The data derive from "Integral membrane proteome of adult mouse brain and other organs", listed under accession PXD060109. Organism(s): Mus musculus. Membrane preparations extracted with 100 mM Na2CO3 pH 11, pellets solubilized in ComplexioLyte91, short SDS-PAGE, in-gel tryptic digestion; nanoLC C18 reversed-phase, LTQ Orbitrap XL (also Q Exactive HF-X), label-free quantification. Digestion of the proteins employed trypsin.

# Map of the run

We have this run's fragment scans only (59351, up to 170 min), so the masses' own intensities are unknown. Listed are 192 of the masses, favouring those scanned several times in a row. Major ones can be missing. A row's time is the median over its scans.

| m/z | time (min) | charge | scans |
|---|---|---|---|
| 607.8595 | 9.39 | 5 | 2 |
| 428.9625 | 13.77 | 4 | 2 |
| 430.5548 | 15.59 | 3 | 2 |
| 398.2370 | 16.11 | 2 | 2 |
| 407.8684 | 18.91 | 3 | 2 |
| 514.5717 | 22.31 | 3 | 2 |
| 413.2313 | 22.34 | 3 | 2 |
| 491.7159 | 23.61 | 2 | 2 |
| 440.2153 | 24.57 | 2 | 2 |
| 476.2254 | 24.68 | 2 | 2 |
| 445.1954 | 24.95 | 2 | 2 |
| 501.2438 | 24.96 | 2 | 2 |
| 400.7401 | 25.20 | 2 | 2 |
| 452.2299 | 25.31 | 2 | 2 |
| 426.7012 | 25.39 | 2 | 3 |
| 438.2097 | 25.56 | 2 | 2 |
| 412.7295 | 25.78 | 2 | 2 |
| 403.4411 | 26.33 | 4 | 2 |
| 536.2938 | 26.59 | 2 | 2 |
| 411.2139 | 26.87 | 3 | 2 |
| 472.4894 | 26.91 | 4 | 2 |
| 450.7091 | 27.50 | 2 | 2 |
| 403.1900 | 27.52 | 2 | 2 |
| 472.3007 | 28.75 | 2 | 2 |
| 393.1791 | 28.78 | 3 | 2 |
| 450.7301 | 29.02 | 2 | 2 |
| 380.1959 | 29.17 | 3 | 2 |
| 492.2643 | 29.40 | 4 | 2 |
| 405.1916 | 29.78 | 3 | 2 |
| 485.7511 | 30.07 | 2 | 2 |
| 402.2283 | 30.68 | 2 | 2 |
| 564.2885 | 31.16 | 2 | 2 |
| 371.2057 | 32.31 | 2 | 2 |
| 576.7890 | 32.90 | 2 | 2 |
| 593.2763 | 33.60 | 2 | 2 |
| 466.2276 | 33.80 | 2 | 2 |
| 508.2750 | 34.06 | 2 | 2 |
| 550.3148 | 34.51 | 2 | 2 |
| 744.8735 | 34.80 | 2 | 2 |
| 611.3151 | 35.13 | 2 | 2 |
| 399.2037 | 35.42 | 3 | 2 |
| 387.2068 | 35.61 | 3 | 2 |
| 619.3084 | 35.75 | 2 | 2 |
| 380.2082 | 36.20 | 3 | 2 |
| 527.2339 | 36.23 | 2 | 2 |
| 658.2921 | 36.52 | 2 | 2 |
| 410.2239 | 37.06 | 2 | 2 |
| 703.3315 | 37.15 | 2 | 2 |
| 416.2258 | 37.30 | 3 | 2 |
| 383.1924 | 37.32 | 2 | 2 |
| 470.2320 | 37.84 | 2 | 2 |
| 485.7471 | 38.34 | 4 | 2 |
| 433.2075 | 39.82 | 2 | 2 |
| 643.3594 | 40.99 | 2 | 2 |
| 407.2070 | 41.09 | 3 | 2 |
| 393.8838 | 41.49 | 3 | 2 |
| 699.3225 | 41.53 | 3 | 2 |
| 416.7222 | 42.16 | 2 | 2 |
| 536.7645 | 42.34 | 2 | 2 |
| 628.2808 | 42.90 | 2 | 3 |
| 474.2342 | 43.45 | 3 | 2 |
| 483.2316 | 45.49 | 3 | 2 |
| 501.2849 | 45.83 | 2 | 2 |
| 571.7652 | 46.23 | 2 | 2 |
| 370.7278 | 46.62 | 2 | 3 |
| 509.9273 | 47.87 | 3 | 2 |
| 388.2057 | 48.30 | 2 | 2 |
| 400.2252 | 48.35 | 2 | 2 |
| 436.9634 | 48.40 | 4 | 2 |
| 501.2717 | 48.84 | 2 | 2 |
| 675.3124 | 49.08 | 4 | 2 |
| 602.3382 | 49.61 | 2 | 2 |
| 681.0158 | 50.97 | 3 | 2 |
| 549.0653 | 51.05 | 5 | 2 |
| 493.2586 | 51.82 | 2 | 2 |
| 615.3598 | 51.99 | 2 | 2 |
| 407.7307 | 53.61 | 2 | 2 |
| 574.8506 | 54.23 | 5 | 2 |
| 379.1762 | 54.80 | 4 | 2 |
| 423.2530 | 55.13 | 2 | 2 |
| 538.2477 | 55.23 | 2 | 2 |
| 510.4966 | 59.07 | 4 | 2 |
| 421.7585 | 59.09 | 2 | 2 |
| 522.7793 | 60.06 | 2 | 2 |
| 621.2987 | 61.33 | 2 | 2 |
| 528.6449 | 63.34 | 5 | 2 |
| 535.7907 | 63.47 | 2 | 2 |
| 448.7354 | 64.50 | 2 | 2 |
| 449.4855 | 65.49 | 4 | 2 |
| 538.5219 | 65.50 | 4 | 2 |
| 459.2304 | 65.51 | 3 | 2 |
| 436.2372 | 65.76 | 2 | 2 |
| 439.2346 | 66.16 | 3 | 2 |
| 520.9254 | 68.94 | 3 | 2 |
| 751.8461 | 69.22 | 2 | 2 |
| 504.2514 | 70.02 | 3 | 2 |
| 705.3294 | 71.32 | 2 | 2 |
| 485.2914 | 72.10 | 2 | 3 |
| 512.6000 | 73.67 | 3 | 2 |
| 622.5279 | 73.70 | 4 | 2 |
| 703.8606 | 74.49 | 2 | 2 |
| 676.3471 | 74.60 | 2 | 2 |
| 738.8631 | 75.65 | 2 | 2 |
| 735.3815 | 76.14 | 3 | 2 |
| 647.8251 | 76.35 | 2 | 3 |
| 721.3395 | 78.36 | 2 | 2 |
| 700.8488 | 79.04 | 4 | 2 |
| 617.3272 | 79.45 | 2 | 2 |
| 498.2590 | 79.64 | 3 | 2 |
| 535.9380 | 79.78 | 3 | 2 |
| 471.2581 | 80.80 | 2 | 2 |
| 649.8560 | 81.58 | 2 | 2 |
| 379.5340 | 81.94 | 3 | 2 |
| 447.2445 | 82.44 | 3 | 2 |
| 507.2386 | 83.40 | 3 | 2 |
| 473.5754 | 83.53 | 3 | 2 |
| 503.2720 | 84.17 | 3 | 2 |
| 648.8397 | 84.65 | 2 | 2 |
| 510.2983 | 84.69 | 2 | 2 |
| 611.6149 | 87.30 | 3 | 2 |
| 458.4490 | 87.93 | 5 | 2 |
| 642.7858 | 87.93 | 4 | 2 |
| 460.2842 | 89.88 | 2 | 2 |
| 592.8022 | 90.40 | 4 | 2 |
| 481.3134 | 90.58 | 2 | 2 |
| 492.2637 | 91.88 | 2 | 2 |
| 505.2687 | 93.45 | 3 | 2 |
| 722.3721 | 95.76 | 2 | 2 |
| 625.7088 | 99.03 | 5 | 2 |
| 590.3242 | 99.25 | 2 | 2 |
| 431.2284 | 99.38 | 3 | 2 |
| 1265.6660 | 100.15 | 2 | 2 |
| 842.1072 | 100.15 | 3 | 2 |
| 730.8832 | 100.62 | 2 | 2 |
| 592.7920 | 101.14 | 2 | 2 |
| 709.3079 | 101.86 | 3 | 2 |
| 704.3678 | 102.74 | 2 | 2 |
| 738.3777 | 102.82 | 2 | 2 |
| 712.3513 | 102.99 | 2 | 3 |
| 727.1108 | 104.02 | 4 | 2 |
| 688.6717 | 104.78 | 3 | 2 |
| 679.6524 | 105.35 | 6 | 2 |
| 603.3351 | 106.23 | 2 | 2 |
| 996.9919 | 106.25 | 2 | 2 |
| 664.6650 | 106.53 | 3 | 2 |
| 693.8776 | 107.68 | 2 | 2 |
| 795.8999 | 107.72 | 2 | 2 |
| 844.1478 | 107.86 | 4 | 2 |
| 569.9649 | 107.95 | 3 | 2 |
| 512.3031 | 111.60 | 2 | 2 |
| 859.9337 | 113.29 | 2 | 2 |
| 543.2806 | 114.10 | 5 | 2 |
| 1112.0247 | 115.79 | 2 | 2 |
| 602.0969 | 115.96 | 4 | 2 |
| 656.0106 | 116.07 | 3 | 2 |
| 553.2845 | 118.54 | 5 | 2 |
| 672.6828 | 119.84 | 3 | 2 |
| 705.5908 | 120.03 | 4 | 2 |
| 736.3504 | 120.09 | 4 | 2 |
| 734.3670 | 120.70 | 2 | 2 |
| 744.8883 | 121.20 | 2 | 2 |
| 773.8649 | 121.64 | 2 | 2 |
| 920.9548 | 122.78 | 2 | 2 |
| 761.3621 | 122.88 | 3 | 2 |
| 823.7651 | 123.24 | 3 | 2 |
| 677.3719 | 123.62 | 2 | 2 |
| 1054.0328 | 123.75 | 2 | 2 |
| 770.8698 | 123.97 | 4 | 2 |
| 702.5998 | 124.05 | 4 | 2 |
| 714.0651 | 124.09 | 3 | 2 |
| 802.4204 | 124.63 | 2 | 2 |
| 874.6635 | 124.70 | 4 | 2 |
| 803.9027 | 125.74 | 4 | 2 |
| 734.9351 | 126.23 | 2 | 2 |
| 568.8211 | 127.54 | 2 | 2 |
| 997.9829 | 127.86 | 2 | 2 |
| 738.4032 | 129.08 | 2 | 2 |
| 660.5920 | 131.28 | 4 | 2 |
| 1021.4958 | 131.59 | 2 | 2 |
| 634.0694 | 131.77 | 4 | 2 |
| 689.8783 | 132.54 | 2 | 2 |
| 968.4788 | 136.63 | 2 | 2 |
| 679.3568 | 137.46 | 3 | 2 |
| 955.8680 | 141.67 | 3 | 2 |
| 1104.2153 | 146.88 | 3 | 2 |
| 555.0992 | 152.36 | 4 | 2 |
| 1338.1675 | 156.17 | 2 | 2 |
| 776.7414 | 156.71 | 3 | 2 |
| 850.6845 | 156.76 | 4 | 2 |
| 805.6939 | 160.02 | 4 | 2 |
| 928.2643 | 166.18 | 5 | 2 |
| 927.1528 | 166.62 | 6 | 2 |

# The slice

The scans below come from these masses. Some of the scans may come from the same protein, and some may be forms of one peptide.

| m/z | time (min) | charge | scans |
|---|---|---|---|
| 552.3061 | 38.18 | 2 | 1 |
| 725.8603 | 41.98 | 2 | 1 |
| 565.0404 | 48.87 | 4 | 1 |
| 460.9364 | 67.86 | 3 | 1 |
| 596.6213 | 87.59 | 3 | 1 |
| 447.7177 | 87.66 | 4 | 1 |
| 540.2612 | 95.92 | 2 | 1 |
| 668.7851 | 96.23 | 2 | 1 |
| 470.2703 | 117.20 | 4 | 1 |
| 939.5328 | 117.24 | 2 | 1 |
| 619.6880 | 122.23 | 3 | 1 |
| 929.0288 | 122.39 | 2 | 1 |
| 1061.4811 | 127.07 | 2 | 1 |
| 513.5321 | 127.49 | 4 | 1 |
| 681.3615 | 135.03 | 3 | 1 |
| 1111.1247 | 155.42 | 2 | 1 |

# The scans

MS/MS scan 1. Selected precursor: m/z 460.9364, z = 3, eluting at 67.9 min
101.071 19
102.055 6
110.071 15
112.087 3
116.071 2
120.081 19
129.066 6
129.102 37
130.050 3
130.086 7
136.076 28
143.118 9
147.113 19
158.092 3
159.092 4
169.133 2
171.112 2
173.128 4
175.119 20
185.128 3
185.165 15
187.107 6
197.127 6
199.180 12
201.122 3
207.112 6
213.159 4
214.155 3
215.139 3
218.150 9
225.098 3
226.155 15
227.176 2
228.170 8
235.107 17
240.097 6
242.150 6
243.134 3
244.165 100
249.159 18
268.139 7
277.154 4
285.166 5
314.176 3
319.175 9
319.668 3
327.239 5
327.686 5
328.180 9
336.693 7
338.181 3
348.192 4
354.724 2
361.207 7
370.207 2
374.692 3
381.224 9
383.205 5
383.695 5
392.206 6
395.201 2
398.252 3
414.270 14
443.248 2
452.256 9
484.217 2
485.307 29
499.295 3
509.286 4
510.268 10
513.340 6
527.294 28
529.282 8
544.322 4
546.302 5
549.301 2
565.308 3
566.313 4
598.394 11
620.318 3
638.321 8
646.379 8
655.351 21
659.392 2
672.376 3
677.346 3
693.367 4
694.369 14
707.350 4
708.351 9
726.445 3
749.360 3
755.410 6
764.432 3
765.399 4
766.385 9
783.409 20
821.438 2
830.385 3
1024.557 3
Matched peaks: 101.071 (a1+), 102.055 (imm(E)), 112.087 (imm(R-NH3)), 129.066 (internal-AG), 129.102 (y1-H2O+), 130.086 (y1-NH3+), 143.118 (internal-GI-CO), 147.113 (y1+), 171.112 (internal-GI), 185.128 (internal-LA), 214.155 (internal-QL-CO), 215.139 (internal-LE-CO), 226.155 (y2-H2O+), 242.150 (internal-QL), 243.134 (internal-LE), 244.165 (y2+), 268.139 (b2-NH3+), 285.166 (b2+), 319.175 (b5-H2O++), 319.668 (b5-NH3++), 328.180 (b5++), 370.207 (internal-QQL), 381.224 (b3-NH3+), 383.205 (b6-H2O++), 383.695 (b6-NH3++), 392.206 (b6++), 398.252 (b3+), 414.270 (y4+), 485.307 (y5+), 499.295 (a4+), 509.286 (b4-H2O+), 510.268 (b4-NH3+), 527.294 (b4+), 598.394 (y6+), 638.321 (b5-NH3+), 655.351 (b5+), 726.445 (y7+), 755.410 (a6+), 765.399 (b6-H2O+), 766.385 (b6-NH3+), 783.409 (b6+), 1024.557 (b9+)
Candidate: QRLEQQLAGIPK
P(correct): 99%
Source protein: ATP-binding cassette sub-family D member 1 (Abcd1, P48410)

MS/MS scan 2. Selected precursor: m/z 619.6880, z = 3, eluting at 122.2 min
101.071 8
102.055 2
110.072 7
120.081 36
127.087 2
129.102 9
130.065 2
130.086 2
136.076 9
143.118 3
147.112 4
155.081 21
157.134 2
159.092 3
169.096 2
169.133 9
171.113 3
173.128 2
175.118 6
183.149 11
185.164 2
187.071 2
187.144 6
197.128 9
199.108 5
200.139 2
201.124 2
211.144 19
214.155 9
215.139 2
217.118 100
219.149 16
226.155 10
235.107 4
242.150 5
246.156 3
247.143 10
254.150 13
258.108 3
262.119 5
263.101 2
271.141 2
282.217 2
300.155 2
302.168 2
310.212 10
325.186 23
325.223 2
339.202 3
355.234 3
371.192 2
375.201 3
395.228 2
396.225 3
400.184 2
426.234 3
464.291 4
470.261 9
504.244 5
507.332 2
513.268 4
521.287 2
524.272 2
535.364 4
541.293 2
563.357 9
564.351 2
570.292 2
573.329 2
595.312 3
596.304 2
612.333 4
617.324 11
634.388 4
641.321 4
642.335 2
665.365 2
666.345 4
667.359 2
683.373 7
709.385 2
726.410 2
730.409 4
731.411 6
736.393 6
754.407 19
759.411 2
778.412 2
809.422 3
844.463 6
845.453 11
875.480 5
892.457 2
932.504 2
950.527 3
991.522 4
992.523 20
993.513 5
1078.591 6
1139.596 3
Matched peaks: 101.071 (a1+), 102.055 (y1-H2O+), 199.108 (y2-H2O+), 214.155 (a2+), 217.118 (y2+), 242.150 (b2+), 254.150 (internal-VPG), 258.108 (internal-GEA), 300.155 (internal-LGE), 310.212 (internal-PLV), 325.186 (internal-PVQ), 339.202 (internal-QPL), 355.234 (b3+), 371.192 (internal-LGEA), 395.228 (b4-NH3+), 396.225 (internal-APVQ), 470.261 (y5+), 524.272 (b5-NH3+), 541.293 (b5+), 563.357 (internal-PLVPGV), 595.312 (b6-NH3+), 612.333 (b6+), 634.388 (internal-PVQPLV), 665.365 (b7-H2O+), 666.345 (b7-NH3+), 683.373 (b7+), 726.410 (a8+), 736.393 (b8-H2O+), 754.407 (b8+), 950.527 (b10+), 1078.591 (b11+)
Candidate: QILGEAAAPVQPLVPGVPT
P(correct): 99%
Source protein: ATP-binding cassette sub-family D member 1 (Abcd1, P48410)
Looks chimeric with: VFFNILEEAR (2+), giving 175.118 (y1+), 246.156 (y2+), 247.143 (b2+), 375.201 (y3+), 504.244 (y4+), 617.324 (y5+), 730.409 (y6+), 991.522 (y8+)

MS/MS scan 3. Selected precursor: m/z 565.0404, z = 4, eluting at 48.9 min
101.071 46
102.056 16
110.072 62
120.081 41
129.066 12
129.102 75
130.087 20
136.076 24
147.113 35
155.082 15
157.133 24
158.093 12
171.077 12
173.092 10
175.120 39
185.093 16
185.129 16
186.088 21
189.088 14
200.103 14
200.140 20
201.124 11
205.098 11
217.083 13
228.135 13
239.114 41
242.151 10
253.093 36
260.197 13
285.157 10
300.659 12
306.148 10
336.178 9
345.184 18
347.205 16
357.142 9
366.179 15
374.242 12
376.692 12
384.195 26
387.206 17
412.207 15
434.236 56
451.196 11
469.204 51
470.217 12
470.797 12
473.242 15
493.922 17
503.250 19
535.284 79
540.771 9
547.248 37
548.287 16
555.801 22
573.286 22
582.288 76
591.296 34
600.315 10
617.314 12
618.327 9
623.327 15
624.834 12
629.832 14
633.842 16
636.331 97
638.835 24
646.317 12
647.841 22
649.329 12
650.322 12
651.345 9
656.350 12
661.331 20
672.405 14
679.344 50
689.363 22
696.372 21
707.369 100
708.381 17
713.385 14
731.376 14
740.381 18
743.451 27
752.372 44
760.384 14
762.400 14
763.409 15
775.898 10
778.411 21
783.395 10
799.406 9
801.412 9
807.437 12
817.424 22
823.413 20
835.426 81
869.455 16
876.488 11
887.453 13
Matched peaks: 101.071 (imm(Q)), 102.056 (imm(E)), 110.072 (imm(H)), 129.066 (internal-GA), 155.082 (internal-AT-H2O), 158.093 (y1-NH3+), 171.077 (internal-TS-H2O), 173.092 (internal-AT), 175.120 (y1+), 186.088 (internal-QG), 189.088 (internal-TS), 200.103 (internal-GAA), 217.083 (internal-SE), 239.114 (b2+), 242.151 (internal-LQ), 345.184 (y7-H2O++), 347.205 (y3+), 434.236 (y4+), 451.196 (b4-H2O+), 469.204 (b4+), 473.242 (y10-H2O++), 493.922 (b14+++), 503.250 (b9-H2O++), 535.284 (y5+), 540.771 (b10++), 582.288 (b11-H2O++), 591.296 (b11++), 618.327 (y6-H2O+), 636.331 (y6+), 638.835 (b12-H2O++), 647.841 (b12++), 651.345 (a6+), 661.331 (b6-H2O+), 679.344 (b6+), 689.363 (y7-H2O+), 707.369 (y7+), 731.376 (b14-H2O++), 740.381 (b14++), 775.898 (b15++), 778.411 (y8+), 807.437 (b7+), 817.424 (y9-H2O+), 835.426 (y9+)
Candidate: HTTEPIKSEGTLQGAATTSTAR
P(correct): 99%
Source protein: Major facilitator superfamily domain-containing protein 9 (Mfsd9, Q8C0T7)

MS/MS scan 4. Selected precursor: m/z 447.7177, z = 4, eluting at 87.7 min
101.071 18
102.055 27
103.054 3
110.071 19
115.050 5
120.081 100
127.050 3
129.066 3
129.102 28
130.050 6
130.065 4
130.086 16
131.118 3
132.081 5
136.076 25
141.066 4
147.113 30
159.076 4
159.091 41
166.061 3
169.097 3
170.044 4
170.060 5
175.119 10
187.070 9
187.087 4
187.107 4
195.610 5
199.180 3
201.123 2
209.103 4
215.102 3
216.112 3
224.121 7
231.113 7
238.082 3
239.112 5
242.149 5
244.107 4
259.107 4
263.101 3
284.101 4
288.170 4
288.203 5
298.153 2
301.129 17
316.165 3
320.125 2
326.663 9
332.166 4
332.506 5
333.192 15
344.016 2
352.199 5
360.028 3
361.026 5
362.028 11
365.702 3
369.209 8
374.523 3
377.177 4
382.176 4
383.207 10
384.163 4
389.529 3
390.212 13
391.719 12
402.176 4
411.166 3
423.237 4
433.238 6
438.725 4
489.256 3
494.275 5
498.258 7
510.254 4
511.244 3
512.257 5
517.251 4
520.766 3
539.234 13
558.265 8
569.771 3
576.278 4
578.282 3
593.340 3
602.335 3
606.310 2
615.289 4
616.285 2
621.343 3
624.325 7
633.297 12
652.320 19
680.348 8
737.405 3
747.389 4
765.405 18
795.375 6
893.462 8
Matched peaks: 101.071 (imm(Q)), 102.055 (imm(E)), 110.071 (imm(H)), 115.050 (internal-GG), 120.081 (imm(F)), 129.102 (y1-H2O+), 130.086 (y1-NH3+), 136.076 (imm(Y)), 147.113 (y1+), 159.076 (internal-GE-CO), 159.091 (imm(W)), 187.070 (internal-GE), 195.610 (y3++), 216.112 (internal-GW-CO), 224.121 (y4++), 239.112 (internal-HT), 242.149 (internal-LQ), 244.107 (internal-GW), 263.101 (internal-FD), 301.129 (b2+), 316.165 (y2-NH3+), 320.125 (internal-FDG), 326.663 (b5++), 333.192 (y2+), 352.199 (internal-THL), 383.207 (b6++), 384.163 (b3-H2O+), 390.212 (y3+), 402.176 (b3+), 438.725 (b7-NH3++), 489.256 (internal-HTHL), 511.244 (a4+), 512.257 (b8-NH3++), 520.766 (b8++), 539.234 (b4+), 558.265 (y5-H2O+), 569.771 (b9-NH3++), 576.278 (y5+), 578.282 (b9++), 615.289 (y6-H2O+), 624.325 (a5+), 633.297 (y6+), 652.320 (b5+), 737.405 (a6+), 747.389 (b6-H2O+), 765.405 (b6+), 893.462 (b7+)
Candidate: YHTHLLQFDGEGGWK
P(correct): 99%
Source protein: ATP-binding cassette sub-family D member 1 (Abcd1, P48410)

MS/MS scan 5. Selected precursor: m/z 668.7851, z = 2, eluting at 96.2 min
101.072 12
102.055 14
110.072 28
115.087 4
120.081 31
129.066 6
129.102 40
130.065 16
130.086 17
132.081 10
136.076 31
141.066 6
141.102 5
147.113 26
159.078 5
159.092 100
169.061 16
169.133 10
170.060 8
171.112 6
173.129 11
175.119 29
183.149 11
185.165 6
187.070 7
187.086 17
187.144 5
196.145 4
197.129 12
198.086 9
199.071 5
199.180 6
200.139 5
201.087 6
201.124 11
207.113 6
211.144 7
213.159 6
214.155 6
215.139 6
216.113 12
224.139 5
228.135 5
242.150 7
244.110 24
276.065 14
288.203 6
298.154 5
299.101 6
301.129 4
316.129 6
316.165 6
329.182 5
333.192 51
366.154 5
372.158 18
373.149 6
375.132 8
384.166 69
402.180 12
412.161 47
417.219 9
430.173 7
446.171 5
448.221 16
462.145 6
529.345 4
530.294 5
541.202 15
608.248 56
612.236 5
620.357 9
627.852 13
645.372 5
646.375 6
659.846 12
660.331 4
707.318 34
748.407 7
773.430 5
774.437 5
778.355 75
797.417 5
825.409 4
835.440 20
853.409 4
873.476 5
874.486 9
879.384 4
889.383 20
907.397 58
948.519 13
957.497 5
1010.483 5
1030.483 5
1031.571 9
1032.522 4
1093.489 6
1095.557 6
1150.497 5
Matched peaks: 102.055 (a1+), 129.102 (y1-H2O+), 130.086 (y1-NH3+), 147.113 (y1+), 159.078 (a2+), 159.092 (imm(W)), 169.061 (b2-H2O+), 171.112 (internal-AV), 187.070 (b2+), 201.087 (internal-EA), 216.113 (internal-GW-CO), 244.110 (internal-GW), 276.065 (internal-C[+57.0215]D), 301.129 (internal-GGW), 316.129 (internal-WE), 316.165 (y2-NH3+), 333.192 (y2+), 373.149 (internal-GWE), 375.132 (internal-VC[+57.0215]D), 402.180 (a4+), 412.161 (b4-H2O+), 430.173 (b4+), 446.171 (internal-AVC[+57.0215]D), 448.221 (y3+), 462.145 (internal-C[+57.0215]DW), 541.202 (b5-H2O+), 608.248 (y4+), 612.236 (b6-H2O+), 707.318 (y5+), 778.355 (y6+), 889.383 (y7-H2O+), 907.397 (y7+), 1150.497 (y9+)
Candidate: EGGWEAVC[+57.0215]DWK
P(correct): 99%
Source protein: ATP-binding cassette sub-family D member 1 (Abcd1, P48410)

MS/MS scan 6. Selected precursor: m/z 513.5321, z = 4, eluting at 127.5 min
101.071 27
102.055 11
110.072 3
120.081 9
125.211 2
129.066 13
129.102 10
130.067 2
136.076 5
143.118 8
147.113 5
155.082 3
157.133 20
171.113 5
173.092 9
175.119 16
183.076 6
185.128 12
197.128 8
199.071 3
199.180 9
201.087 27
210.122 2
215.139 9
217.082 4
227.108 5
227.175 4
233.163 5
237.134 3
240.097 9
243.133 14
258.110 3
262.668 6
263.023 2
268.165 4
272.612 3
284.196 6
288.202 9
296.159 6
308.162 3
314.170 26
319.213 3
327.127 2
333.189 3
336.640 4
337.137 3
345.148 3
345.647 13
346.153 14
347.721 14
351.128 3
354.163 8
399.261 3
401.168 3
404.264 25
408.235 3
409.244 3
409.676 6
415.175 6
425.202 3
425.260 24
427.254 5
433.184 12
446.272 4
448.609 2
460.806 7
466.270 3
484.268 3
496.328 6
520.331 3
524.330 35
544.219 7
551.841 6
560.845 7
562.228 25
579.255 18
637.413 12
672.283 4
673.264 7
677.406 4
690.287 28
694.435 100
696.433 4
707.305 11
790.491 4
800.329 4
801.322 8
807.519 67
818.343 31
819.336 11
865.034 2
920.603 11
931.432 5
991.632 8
Matched peaks: 101.071 (imm(Q)), 102.055 (imm(E)), 110.072 (imm(H)), 143.118 (internal-LG-CO), 157.133 (internal-AI-CO), 171.113 (internal-LG), 173.092 (internal-EA-CO), 175.119 (y1+), 183.076 (internal-EA-H2O), 185.128 (internal-AI), 199.071 (internal-SE-H2O), 199.180 (internal-IL-CO), 201.087 (internal-EA), 215.139 (internal-LE-CO), 217.082 (internal-SE), 227.175 (internal-IL), 237.134 (internal-VH), 240.097 (internal-EQ-H2O), 243.133 (internal-LE), 258.110 (internal-EQ), 262.668 (y4++), 272.612 (b5-H2O++), 284.196 (internal-ILG), 288.202 (y2+), 296.159 (internal-LEA-H2O), 314.170 (internal-LEA), 319.213 (y5++), 336.640 (b6-H2O++), 337.137 (b6-NH3++), 345.647 (b6++), 346.153 (b3+), 347.721 (y6++), 401.168 (b7-NH3++), 404.264 (y7++), 408.235 (y3-NH3+), 409.676 (b7++), 415.175 (b4-H2O+), 425.260 (y3+), 427.254 (internal-LEAI), 433.184 (b4+), 460.806 (y8++), 496.328 (y9++), 524.330 (y4+), 544.219 (b5-H2O+), 551.841 (y10-H2O++), 560.845 (y10++), 562.228 (b5+), 637.413 (y5+), 672.283 (b6-H2O+), 673.264 (b6-NH3+), 677.406 (y6-NH3+), 690.287 (b6+), 694.435 (y6+), 790.491 (y7-NH3+), 800.329 (b7-H2O+), 801.322 (b7-NH3+), 807.519 (y7+), 818.343 (b7+), 920.603 (y8+), 931.432 (b8+), 991.632 (y9+)
Candidate: KGC[+57.0215]SEQQLEAILGIVHLR
P(correct): 99%
Source protein: ATP-binding cassette sub-family D member 1 (Abcd1, P48410)

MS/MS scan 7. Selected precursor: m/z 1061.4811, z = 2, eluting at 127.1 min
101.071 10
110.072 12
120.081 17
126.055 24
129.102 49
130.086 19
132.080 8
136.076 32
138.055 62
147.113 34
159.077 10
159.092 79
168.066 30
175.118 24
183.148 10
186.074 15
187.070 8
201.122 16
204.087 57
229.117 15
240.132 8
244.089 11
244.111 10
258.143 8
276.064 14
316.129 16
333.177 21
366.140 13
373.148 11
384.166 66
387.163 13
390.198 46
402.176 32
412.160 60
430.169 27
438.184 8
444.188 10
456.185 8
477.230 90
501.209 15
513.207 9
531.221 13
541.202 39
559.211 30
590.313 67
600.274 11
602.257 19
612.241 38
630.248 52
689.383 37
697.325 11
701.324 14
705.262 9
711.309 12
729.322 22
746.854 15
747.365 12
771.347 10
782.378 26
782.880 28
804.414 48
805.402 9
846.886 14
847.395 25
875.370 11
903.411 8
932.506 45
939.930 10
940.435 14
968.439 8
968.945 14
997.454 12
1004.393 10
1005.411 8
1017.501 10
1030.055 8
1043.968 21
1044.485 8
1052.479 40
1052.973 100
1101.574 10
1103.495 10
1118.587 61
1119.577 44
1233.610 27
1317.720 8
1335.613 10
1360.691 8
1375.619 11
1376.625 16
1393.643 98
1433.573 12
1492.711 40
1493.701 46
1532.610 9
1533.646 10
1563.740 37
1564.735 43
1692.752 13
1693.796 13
Compared with scan 5, the neutral mass is about 785.39 Da heavier. The peaks in common include scan 5's b2+, b4+ and y1+. Shifted by that mass: that scan's y2+ to 1118.587 (y10+ here), y3+ to 1233.610 (y11+ here), y4+ to 1393.643 (y12+ here), y5+ to 1492.711 (y13+ here), y6+ to 1563.740 (y14+ here).
Matched peaks: 129.102 (y1-H2O+), 130.086 (y1-NH3+), 147.113 (y1+), 159.077 (a2+), 159.092 (imm(W)), 187.070 (b2+), 201.122 (internal-LS), 244.089 (b3+), 258.143 (y2-H2O+), 276.064 (internal-C[+57.0215]D), 316.129 (internal-WE), 333.177 (y3+), 373.148 (internal-GWE), 387.163 (internal-WEA), 390.198 (y4+), 402.176 (a4+), 412.160 (b4-H2O+), 430.169 (b4+), 444.188 (internal-GWEA), 477.230 (y5+), 531.221 (a5+), 541.202 (b5-H2O+), 559.211 (b5+), 590.313 (y6+), 602.257 (a6+), 612.241 (b6-H2O+), 630.248 (b6+), 689.383 (y7+), 697.325 (y12++), 701.324 (a7+), 711.309 (b7-H2O+), 729.322 (b7+), 746.854 (y13++), 782.378 (y14++), 782.880 (y14++ M+1), 804.414 (y8+), 846.886 (y15++), 847.395 (y15++ M+1), 932.506 (y9+), 939.930 (y16++), 940.435 (y16++ M+1), 968.439 (y17++), 968.945 (y17++ M+1), 1004.393 (b9+), 1052.479 (precursor-H2O++), 1052.973 (precursor-NH3++), 1101.574 (y10-NH3+), 1118.587 (y10+), 1233.610 (y11+), 1375.619 (y12-H2O+), 1376.625 (y12-NH3+), 1393.643 (y12+), 1433.573 (b12+), 1492.711 (y13+), 1563.740 (y14+), 1564.735 (y14+ M+1)
Candidate: EGGWEAVC[+57.0215]DWKDVLSGGEK
P(correct): 99%
Source protein: ATP-binding cassette sub-family D member 1 (Abcd1, P48410)

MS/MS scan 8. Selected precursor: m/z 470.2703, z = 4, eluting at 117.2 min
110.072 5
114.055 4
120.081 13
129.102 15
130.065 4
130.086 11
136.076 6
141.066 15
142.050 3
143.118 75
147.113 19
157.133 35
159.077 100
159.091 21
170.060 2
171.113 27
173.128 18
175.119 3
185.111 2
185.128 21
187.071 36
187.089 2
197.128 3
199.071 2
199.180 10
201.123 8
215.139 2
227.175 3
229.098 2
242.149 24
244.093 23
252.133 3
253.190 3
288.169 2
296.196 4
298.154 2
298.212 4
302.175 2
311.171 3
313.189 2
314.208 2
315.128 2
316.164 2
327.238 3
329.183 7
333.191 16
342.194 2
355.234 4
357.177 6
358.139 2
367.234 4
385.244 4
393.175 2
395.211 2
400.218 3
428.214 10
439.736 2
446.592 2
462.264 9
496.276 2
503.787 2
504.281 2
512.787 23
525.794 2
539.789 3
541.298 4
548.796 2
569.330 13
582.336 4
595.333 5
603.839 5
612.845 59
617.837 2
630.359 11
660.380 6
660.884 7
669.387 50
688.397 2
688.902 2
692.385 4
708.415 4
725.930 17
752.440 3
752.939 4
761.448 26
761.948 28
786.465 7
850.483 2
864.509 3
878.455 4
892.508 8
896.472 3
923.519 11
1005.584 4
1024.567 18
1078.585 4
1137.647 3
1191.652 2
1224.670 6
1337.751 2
Matched peaks: 110.072 (imm(H)), 129.102 (y1-H2O+), 130.086 (y1-NH3+), 143.118 (internal-GI-CO), 147.113 (y1+), 157.133 (internal-IA-CO), 159.077 (a2+), 159.091 (imm(W)), 171.113 (internal-GI), 173.128 (internal-LS-CO), 185.128 (internal-IA), 187.071 (b2+), 197.128 (internal-IT-H2O), 199.180 (internal-LL-CO), 201.123 (internal-LS), 215.139 (internal-IT), 227.175 (internal-LL), 242.149 (internal-AGI), 244.093 (b3+), 296.196 (internal-LLS-H2O), 298.212 (internal-IAL), 313.189 (internal-AGIA), 314.208 (internal-LLS), 316.164 (y2-NH3+), 329.183 (a4+), 333.191 (y2+), 342.194 (y8+++), 355.234 (internal-GIAL), 357.177 (b4+), 385.244 (internal-ALLS), 395.211 (internal-THR), 400.218 (a5+), 428.214 (b5+), 446.592 (y11+++), 462.264 (y7++), 503.787 (y8-H2O++), 512.787 (y8++), 541.298 (b6+), 569.330 (y9++), 603.839 (y10-H2O++), 612.845 (y10++), 630.359 (y5+), 660.380 (y11-H2O++), 660.884 (y11-H2O++ M+1), 669.387 (y11++), 725.930 (y12++), 752.440 (y13-H2O++), 752.939 (y13-NH3++), 761.448 (y13++), 761.948 (y13++ M+1), 786.465 (y6+), 923.519 (y7+), 1024.567 (y8+), 1137.647 (y9+)
Candidate: DAGIALLSITHRPSLWK
P(correct): 99%
Source protein: ATP-binding cassette sub-family D member 1 (Abcd1, P48410)

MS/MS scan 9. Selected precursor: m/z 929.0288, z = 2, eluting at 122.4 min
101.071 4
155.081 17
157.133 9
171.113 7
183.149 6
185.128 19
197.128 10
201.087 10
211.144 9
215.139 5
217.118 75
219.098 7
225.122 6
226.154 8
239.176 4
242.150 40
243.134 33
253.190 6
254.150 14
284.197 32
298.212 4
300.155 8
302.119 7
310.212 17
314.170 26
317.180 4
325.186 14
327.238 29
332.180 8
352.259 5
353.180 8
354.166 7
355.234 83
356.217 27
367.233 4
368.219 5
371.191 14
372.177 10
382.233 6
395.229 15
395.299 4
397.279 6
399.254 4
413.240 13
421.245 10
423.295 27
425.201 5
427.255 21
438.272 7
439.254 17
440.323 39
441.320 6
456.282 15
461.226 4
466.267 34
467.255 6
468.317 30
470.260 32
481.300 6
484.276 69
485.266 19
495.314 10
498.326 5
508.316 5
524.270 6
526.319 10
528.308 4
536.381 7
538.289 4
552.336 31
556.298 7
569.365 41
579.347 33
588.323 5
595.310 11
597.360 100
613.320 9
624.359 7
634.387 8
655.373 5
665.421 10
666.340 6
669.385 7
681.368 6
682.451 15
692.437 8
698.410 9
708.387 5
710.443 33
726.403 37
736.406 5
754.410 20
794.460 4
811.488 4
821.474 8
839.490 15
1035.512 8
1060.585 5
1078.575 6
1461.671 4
Same neutral mass as scan 2, at another charge and at about the same time. The peaks in common include that scan's b2+, b3+, b8+, y2+ and y5+.
Matched peaks: 101.071 (a1+), 217.118 (y2+), 225.122 (b2-NH3+), 242.150 (b2+), 254.150 (internal-VPG), 284.197 (internal-ILG), 300.155 (internal-LGE), 310.212 (internal-PLV), 325.186 (internal-PVQ), 327.238 (a3+), 355.234 (b3+), 367.233 (internal-LVPG), 371.191 (internal-LGEA), 395.229 (b4-NH3+), 413.240 (internal-ILGE), 438.272 (internal-VQPL), 470.260 (y5+), 524.270 (b5-NH3+), 595.310 (b6-NH3+), 634.387 (internal-PVQPLV), 666.340 (b7-NH3+), 754.410 (b8+), 1060.585 (b11-H2O+)
Candidate: QILGEAAAPVQPLVPGVPT
P(correct): 85%
Source protein: ATP-binding cassette sub-family D member 1 (Abcd1, P48410)

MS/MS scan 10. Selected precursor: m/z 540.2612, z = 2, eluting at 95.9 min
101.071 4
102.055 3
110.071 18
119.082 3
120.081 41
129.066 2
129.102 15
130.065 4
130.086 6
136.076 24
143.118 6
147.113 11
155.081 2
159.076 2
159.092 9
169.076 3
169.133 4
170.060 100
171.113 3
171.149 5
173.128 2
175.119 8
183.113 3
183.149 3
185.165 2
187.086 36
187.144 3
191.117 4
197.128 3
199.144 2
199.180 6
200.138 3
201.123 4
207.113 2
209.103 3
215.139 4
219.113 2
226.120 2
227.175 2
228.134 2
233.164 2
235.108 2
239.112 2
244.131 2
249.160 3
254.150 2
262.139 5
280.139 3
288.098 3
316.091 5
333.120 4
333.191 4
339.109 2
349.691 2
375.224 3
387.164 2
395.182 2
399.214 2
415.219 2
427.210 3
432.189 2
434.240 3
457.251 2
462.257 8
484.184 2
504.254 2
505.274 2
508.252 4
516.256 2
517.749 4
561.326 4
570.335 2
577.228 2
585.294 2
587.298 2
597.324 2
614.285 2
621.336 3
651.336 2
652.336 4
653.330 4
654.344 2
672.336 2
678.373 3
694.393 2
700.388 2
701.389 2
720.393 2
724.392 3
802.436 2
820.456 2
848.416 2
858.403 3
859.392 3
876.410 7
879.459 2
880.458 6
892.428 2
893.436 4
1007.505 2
Matched peaks: none
Candidate: unidentified

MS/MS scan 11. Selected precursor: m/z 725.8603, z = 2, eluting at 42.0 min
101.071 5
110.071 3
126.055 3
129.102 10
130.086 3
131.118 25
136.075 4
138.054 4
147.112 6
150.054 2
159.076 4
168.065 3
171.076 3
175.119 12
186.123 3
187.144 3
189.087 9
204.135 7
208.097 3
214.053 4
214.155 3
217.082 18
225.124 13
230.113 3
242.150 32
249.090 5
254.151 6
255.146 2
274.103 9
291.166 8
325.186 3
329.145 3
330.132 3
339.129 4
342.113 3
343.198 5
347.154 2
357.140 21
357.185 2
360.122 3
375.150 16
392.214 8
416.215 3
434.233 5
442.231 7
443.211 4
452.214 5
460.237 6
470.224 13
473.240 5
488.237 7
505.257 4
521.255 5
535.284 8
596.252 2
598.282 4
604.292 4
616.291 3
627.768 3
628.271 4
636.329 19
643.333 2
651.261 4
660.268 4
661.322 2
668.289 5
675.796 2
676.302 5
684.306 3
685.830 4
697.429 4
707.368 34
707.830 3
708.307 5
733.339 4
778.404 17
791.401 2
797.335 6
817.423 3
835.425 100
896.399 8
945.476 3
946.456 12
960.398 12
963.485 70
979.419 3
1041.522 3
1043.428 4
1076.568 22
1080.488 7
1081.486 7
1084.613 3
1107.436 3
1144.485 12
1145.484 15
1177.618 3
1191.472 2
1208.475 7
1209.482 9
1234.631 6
Relative to scan 3, the neutral mass is about 806.43 Da lighter. Recurring here: that scan's y1+, y4+, y5+, y6+, y7+, y8+ and y9+.
Matched peaks: 101.071 (imm(Q)), 159.076 (internal-GT), 175.119 (y1+), 189.087 (a2+), 217.082 (b2+), 274.103 (b3+), 347.154 (a4+), 357.140 (b4-H2O+), 375.150 (b4+), 434.233 (y4+), 460.237 (a5+), 470.224 (b5-H2O+), 473.240 (y10-H2O++), 488.237 (b5+), 535.284 (y5+), 598.282 (b6-H2O+), 616.291 (b6+), 636.329 (y6+), 707.368 (y7+), 778.404 (y8+), 817.423 (y9-H2O+), 835.425 (y9+), 945.476 (y10-H2O+), 946.456 (y10-NH3+), 963.485 (y10+), 1076.568 (y11+), 1177.618 (y12+), 1234.631 (y13+)
Candidate: SEGTLQGAATTSTAR
P(correct): 99%
Source protein: Major facilitator superfamily domain-containing protein 9 (Mfsd9, Q8C0T7)
Looks chimeric with: LQTM[+15.9949]YEM[+15.9949]ETSGK (2+), giving 147.112 (y1+), 204.135 (y2+), 242.150 (b2+), 291.166 (y3+), 343.198 (b3+), 392.214 (y4+), 521.255 (y5+), 668.289 (y6+), 797.335 (y7+), 960.398 (y8+), 1107.436 (y9+), 1208.475 (y10+)

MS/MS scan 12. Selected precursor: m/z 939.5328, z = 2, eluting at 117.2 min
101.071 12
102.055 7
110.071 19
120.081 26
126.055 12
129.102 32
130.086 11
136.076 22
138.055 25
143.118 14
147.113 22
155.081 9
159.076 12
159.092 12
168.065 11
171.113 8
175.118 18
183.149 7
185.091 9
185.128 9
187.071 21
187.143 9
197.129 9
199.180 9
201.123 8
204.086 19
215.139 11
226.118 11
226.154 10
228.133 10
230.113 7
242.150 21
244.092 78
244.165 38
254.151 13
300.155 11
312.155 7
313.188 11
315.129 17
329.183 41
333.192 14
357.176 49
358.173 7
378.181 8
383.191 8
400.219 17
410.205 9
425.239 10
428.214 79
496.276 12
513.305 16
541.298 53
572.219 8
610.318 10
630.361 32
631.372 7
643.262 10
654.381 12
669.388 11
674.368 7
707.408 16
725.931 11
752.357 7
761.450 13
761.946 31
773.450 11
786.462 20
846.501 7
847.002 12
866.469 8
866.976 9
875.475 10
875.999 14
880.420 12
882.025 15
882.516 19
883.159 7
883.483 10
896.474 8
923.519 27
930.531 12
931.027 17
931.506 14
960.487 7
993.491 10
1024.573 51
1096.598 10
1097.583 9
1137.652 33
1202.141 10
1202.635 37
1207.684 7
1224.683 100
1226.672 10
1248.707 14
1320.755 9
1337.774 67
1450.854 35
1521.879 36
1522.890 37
The same neutral mass as scan 8, in a different charge state and at about the same time. Shared peaks include that scan's y5+, y6+, y7+, y8+, y9+, y11++, y12++ and y13++.
Matched peaks: 110.071 (imm(H)), 129.102 (y1-H2O+), 130.086 (y1-NH3+), 143.118 (internal-GI-CO), 147.113 (y1+), 159.076 (a2+), 159.092 (imm(W)), 171.113 (internal-GI), 185.091 (internal-PS), 185.128 (internal-IA), 187.071 (b2+), 187.143 (internal-IT-CO), 197.129 (internal-IT-H2O), 201.123 (internal-LS), 215.139 (internal-IT), 242.150 (internal-AGI), 244.092 (b3+), 313.188 (internal-AGIA), 329.183 (a4+), 333.192 (y2+), 357.176 (b4+), 400.219 (a5+), 410.205 (b5-H2O+), 428.214 (b5+), 513.305 (a6+), 541.298 (b6+), 630.361 (y5+), 654.381 (b7+), 669.388 (y11++), 725.931 (y12++), 761.450 (y13++), 786.462 (y6+), 846.501 (y15++), 847.002 (y15++ M+1), 882.025 (y16++), 923.519 (y7+), 930.531 (precursor-H2O++), 931.027 (precursor-NH3++), 1024.573 (y8+), 1137.652 (y9+), 1224.683 (y10+), 1248.707 (b12+), 1337.774 (y11+), 1450.854 (y12+), 1521.879 (y13+), 1522.890 (y13+ M+1)
Candidate: DAGIALLSITHRPSLWK
P(correct): 99%
Source protein: ATP-binding cassette sub-family D member 1 (Abcd1, P48410)

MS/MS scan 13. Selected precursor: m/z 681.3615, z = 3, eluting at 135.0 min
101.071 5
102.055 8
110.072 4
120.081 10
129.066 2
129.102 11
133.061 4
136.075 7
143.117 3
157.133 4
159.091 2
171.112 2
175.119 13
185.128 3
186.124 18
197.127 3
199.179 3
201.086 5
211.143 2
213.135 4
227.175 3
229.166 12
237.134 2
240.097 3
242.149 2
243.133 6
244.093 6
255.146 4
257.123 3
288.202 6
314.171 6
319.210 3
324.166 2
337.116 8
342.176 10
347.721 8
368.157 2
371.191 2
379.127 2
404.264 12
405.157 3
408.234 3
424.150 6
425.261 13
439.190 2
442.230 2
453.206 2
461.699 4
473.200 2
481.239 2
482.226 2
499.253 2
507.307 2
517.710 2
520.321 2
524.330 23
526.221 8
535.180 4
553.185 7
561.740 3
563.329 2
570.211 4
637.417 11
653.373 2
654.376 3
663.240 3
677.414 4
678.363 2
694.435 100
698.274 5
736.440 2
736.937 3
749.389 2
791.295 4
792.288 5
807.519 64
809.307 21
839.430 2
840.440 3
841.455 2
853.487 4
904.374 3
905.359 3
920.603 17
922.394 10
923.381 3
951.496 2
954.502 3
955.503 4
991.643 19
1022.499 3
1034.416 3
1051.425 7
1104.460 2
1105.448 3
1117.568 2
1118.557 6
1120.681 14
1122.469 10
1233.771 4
Relative to scan 6, the neutral mass is about 9.04 Da lighter. Recurring here: that scan's y5+, y5++, y6+, y6++, y7+, y7++, y8+ and y9+. Moved by the same mass, divided by the ion's charge: that scan's b3+ to 337.116, b4+ to 424.150, b7+ to 809.307, b7++ to 405.157, b8+ to 922.394.
Matched peaks: 101.071 (imm(Q)), 102.055 (imm(E)), 110.072 (imm(H)), 143.117 (internal-LG-CO), 157.133 (internal-AI-CO), 171.112 (internal-LG), 175.119 (y1+), 185.128 (internal-AI), 186.124 (b2+), 199.179 (internal-IL-CO), 201.086 (internal-EA), 213.135 (y3++), 227.175 (internal-IL), 237.134 (internal-VH), 242.149 (internal-QL), 243.133 (internal-LE), 257.123 (internal-QQ), 288.202 (y2+), 314.171 (internal-LEA), 319.210 (y5++), 337.116 (b3+), 347.721 (y6++), 371.191 (internal-QLE), 404.264 (y7++), 405.157 (b7++), 408.234 (y3-NH3+), 424.150 (b4+), 425.261 (y3+), 442.230 (internal-QLEA), 461.699 (b8++), 473.200 (internal-SEQQ), 499.253 (internal-EQQL), 507.307 (y4-NH3+), 517.710 (b9-NH3++), 524.330 (y4+), 526.221 (b9++), 535.180 (b5-H2O+), 561.740 (b10++), 637.417 (y5+), 663.240 (b6-H2O+), 677.414 (y6-NH3+), 694.435 (y6+), 736.440 (y13-H2O++), 736.937 (y13-NH3++), 791.295 (b7-H2O+), 792.288 (b7-NH3+), 807.519 (y7+), 809.307 (b7+), 853.487 (y15++), 904.374 (b8-H2O+), 905.359 (b8-NH3+), 920.603 (y8+), 922.394 (b8+), 991.643 (y9+), 1034.416 (b9-NH3+), 1051.425 (b9+), 1104.460 (b10-H2O+), 1105.448 (b10-NH3+), 1120.681 (y10+), 1122.469 (b10+), 1233.771 (y11+)
Candidate: KGC[+47.9847]SEQQLEAILGIVHLR
P(correct): 90%
Source protein: ATP-binding cassette sub-family D member 1 (Abcd1, P48410)

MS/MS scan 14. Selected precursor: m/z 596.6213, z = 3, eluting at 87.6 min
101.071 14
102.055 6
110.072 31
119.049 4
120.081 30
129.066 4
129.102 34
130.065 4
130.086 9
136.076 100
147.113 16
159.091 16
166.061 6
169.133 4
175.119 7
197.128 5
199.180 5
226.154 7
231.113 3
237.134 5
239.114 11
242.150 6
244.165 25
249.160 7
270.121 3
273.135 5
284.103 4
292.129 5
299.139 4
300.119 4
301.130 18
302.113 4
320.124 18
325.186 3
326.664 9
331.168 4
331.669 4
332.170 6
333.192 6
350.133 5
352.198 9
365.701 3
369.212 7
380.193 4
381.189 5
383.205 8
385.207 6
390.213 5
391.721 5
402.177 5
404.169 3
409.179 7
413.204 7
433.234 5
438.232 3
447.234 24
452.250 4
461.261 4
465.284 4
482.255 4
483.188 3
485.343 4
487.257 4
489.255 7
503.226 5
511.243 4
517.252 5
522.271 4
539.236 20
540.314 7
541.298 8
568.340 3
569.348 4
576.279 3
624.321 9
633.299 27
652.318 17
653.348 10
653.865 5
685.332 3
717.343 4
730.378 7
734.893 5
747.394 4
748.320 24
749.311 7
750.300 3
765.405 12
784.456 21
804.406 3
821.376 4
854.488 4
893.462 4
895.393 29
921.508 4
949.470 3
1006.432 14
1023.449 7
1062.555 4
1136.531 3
Same neutral mass as scan 4, at another charge and at about the same time. Recurring here: scan 4's b6+, b6++, b7+, y1+, y2+, y3+, y5+ and y6+.
Matched peaks: 101.071 (imm(Q)), 102.055 (imm(E)), 110.072 (imm(H)), 120.081 (imm(F)), 129.102 (y1-H2O+), 130.086 (y1-NH3+), 136.076 (imm(Y)), 147.113 (y1+), 159.091 (imm(W)), 239.114 (internal-HT), 242.150 (internal-LQ), 270.121 (b4++), 273.135 (a2+), 301.130 (b2+), 320.124 (internal-FDG), 326.664 (b5++), 333.192 (y2+), 352.198 (internal-THL), 383.205 (b6++), 390.213 (y3+), 402.177 (b3+), 438.232 (b7-H2O++), 447.234 (y4+), 465.284 (internal-THLL), 489.255 (internal-HTHL), 503.226 (y9-H2O++), 511.243 (a4+), 539.236 (b4+), 576.279 (y5+), 624.321 (a5+), 633.299 (y6+), 652.318 (b5+), 685.332 (y12-NH3++), 747.394 (b6-H2O+), 748.320 (y7+), 765.405 (b6+), 821.376 (b14++), 893.462 (b7+), 895.393 (y8+), 1006.432 (y9-NH3+), 1023.449 (y9+), 1136.531 (y10+)
Candidate: YHTHLLQFDGEGGWK
P(correct): 99%
Source protein: ATP-binding cassette sub-family D member 1 (Abcd1, P48410)

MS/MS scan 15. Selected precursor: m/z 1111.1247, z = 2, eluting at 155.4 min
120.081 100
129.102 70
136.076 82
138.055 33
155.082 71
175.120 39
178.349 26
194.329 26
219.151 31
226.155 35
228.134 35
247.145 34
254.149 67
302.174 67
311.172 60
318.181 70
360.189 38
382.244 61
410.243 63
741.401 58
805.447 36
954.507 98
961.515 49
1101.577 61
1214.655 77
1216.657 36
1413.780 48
Matched peaks: none
Candidate: none found

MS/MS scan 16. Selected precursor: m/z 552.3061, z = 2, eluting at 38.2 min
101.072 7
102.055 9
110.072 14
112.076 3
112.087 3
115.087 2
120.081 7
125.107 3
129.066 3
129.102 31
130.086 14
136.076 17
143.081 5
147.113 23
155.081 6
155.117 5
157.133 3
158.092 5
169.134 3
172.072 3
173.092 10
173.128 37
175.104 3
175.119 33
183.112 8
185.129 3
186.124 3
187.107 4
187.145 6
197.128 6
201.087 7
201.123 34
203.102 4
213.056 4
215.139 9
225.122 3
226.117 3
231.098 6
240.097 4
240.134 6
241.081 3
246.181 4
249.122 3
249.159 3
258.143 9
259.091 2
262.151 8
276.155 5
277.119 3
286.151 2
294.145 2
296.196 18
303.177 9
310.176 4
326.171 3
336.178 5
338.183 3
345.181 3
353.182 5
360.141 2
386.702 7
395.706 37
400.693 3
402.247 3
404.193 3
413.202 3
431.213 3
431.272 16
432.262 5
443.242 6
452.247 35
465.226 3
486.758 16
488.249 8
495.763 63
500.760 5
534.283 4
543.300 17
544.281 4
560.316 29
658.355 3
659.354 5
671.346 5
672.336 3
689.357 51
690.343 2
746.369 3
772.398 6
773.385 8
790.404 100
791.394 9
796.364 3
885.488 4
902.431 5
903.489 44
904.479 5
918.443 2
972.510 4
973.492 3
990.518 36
Matched peaks: 101.072 (imm(Q)), 102.055 (imm(E)), 112.087 (imm(R-NH3)), 158.092 (y1-NH3+), 173.128 (a2+), 175.119 (y1+), 183.112 (b2-H2O+), 187.145 (internal-LT-CO), 197.128 (internal-LT-H2O), 201.123 (b2+), 203.102 (internal-TE-CO), 215.139 (internal-LT), 231.098 (internal-TE), 240.134 (internal-EK-H2O), 241.081 (internal-EE-H2O), 258.143 (internal-EK), 259.091 (internal-EE), 286.151 (y2-NH3+), 296.196 (b3-H2O+), 303.177 (y2+), 336.178 (y5-H2O++), 345.181 (y5++), 360.141 (internal-TEE), 386.702 (y6-H2O++), 395.706 (y6++), 431.213 (internal-SLTE), 431.272 (y3+), 443.242 (y7-H2O++), 452.247 (y7++), 486.758 (y8-H2O++), 495.763 (y8++), 543.300 (precursor-H2O++), 560.316 (y4+), 671.346 (y5-H2O+), 672.336 (y5-NH3+), 689.357 (y5+), 772.398 (y6-H2O+), 773.385 (y6-NH3+), 790.404 (y6+), 903.489 (y7+), 972.510 (y8-H2O+), 973.492 (y8-NH3+), 990.518 (y8+)
Candidate: LSLTEEKQR
P(correct): 99%
Source protein: ATP-binding cassette sub-family D member 1 (Abcd1, P48410)

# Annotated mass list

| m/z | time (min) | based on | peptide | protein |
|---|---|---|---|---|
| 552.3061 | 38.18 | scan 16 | LSLTEEKQR | Abcd1 |
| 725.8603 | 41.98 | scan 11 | SEGTLQGAATTSTAR | Mfsd9 |
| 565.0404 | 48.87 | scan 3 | HTTEPIKSEGTLQGAATTSTAR | Mfsd9 |
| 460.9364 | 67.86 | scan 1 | QRLEQQLAGIPK | Abcd1 |
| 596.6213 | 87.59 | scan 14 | YHTHLLQFDGEGGWK | Abcd1 |
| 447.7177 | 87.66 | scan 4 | YHTHLLQFDGEGGWK | Abcd1 |
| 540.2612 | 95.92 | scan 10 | unknown | - |
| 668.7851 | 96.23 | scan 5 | EGGWEAVC[+57.0215]DWK | Abcd1 |
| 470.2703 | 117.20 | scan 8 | DAGIALLSITHRPSLWK | Abcd1 |
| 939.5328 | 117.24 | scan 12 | DAGIALLSITHRPSLWK | Abcd1 |
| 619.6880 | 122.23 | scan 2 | QILGEAAAPVQPLVPGVPT | Abcd1 |
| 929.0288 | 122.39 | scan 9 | QILGEAAAPVQPLVPGVPT | Abcd1 |
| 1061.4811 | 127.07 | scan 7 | EGGWEAVC[+57.0215]DWKDVLSGGEK | Abcd1 |
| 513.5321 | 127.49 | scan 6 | KGC[+57.0215]SEQQLEAILGIVHLR | Abcd1 |
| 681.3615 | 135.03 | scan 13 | KGC[+47.9847]SEQQLEAILGIVHLR | Abcd1 |
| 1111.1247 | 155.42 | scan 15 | unknown | - |

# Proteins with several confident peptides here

- Scans 1, 2, 4, 5, 6, 7, 8, 9, 12, 13, 14 and 16: 8 peptides of ATP-binding cassette sub-family D member 1 (Abcd1, P48410). These scans cover residues 569-586, 592-610, 649-680, 690-708 and 718-736 of its 736 residues.
- Scans 3 and 11: 2 peptides of Major facilitator superfamily domain-containing protein 9 (Mfsd9, Q8C0T7). These scans cover residues 228-249 of its 466 residues.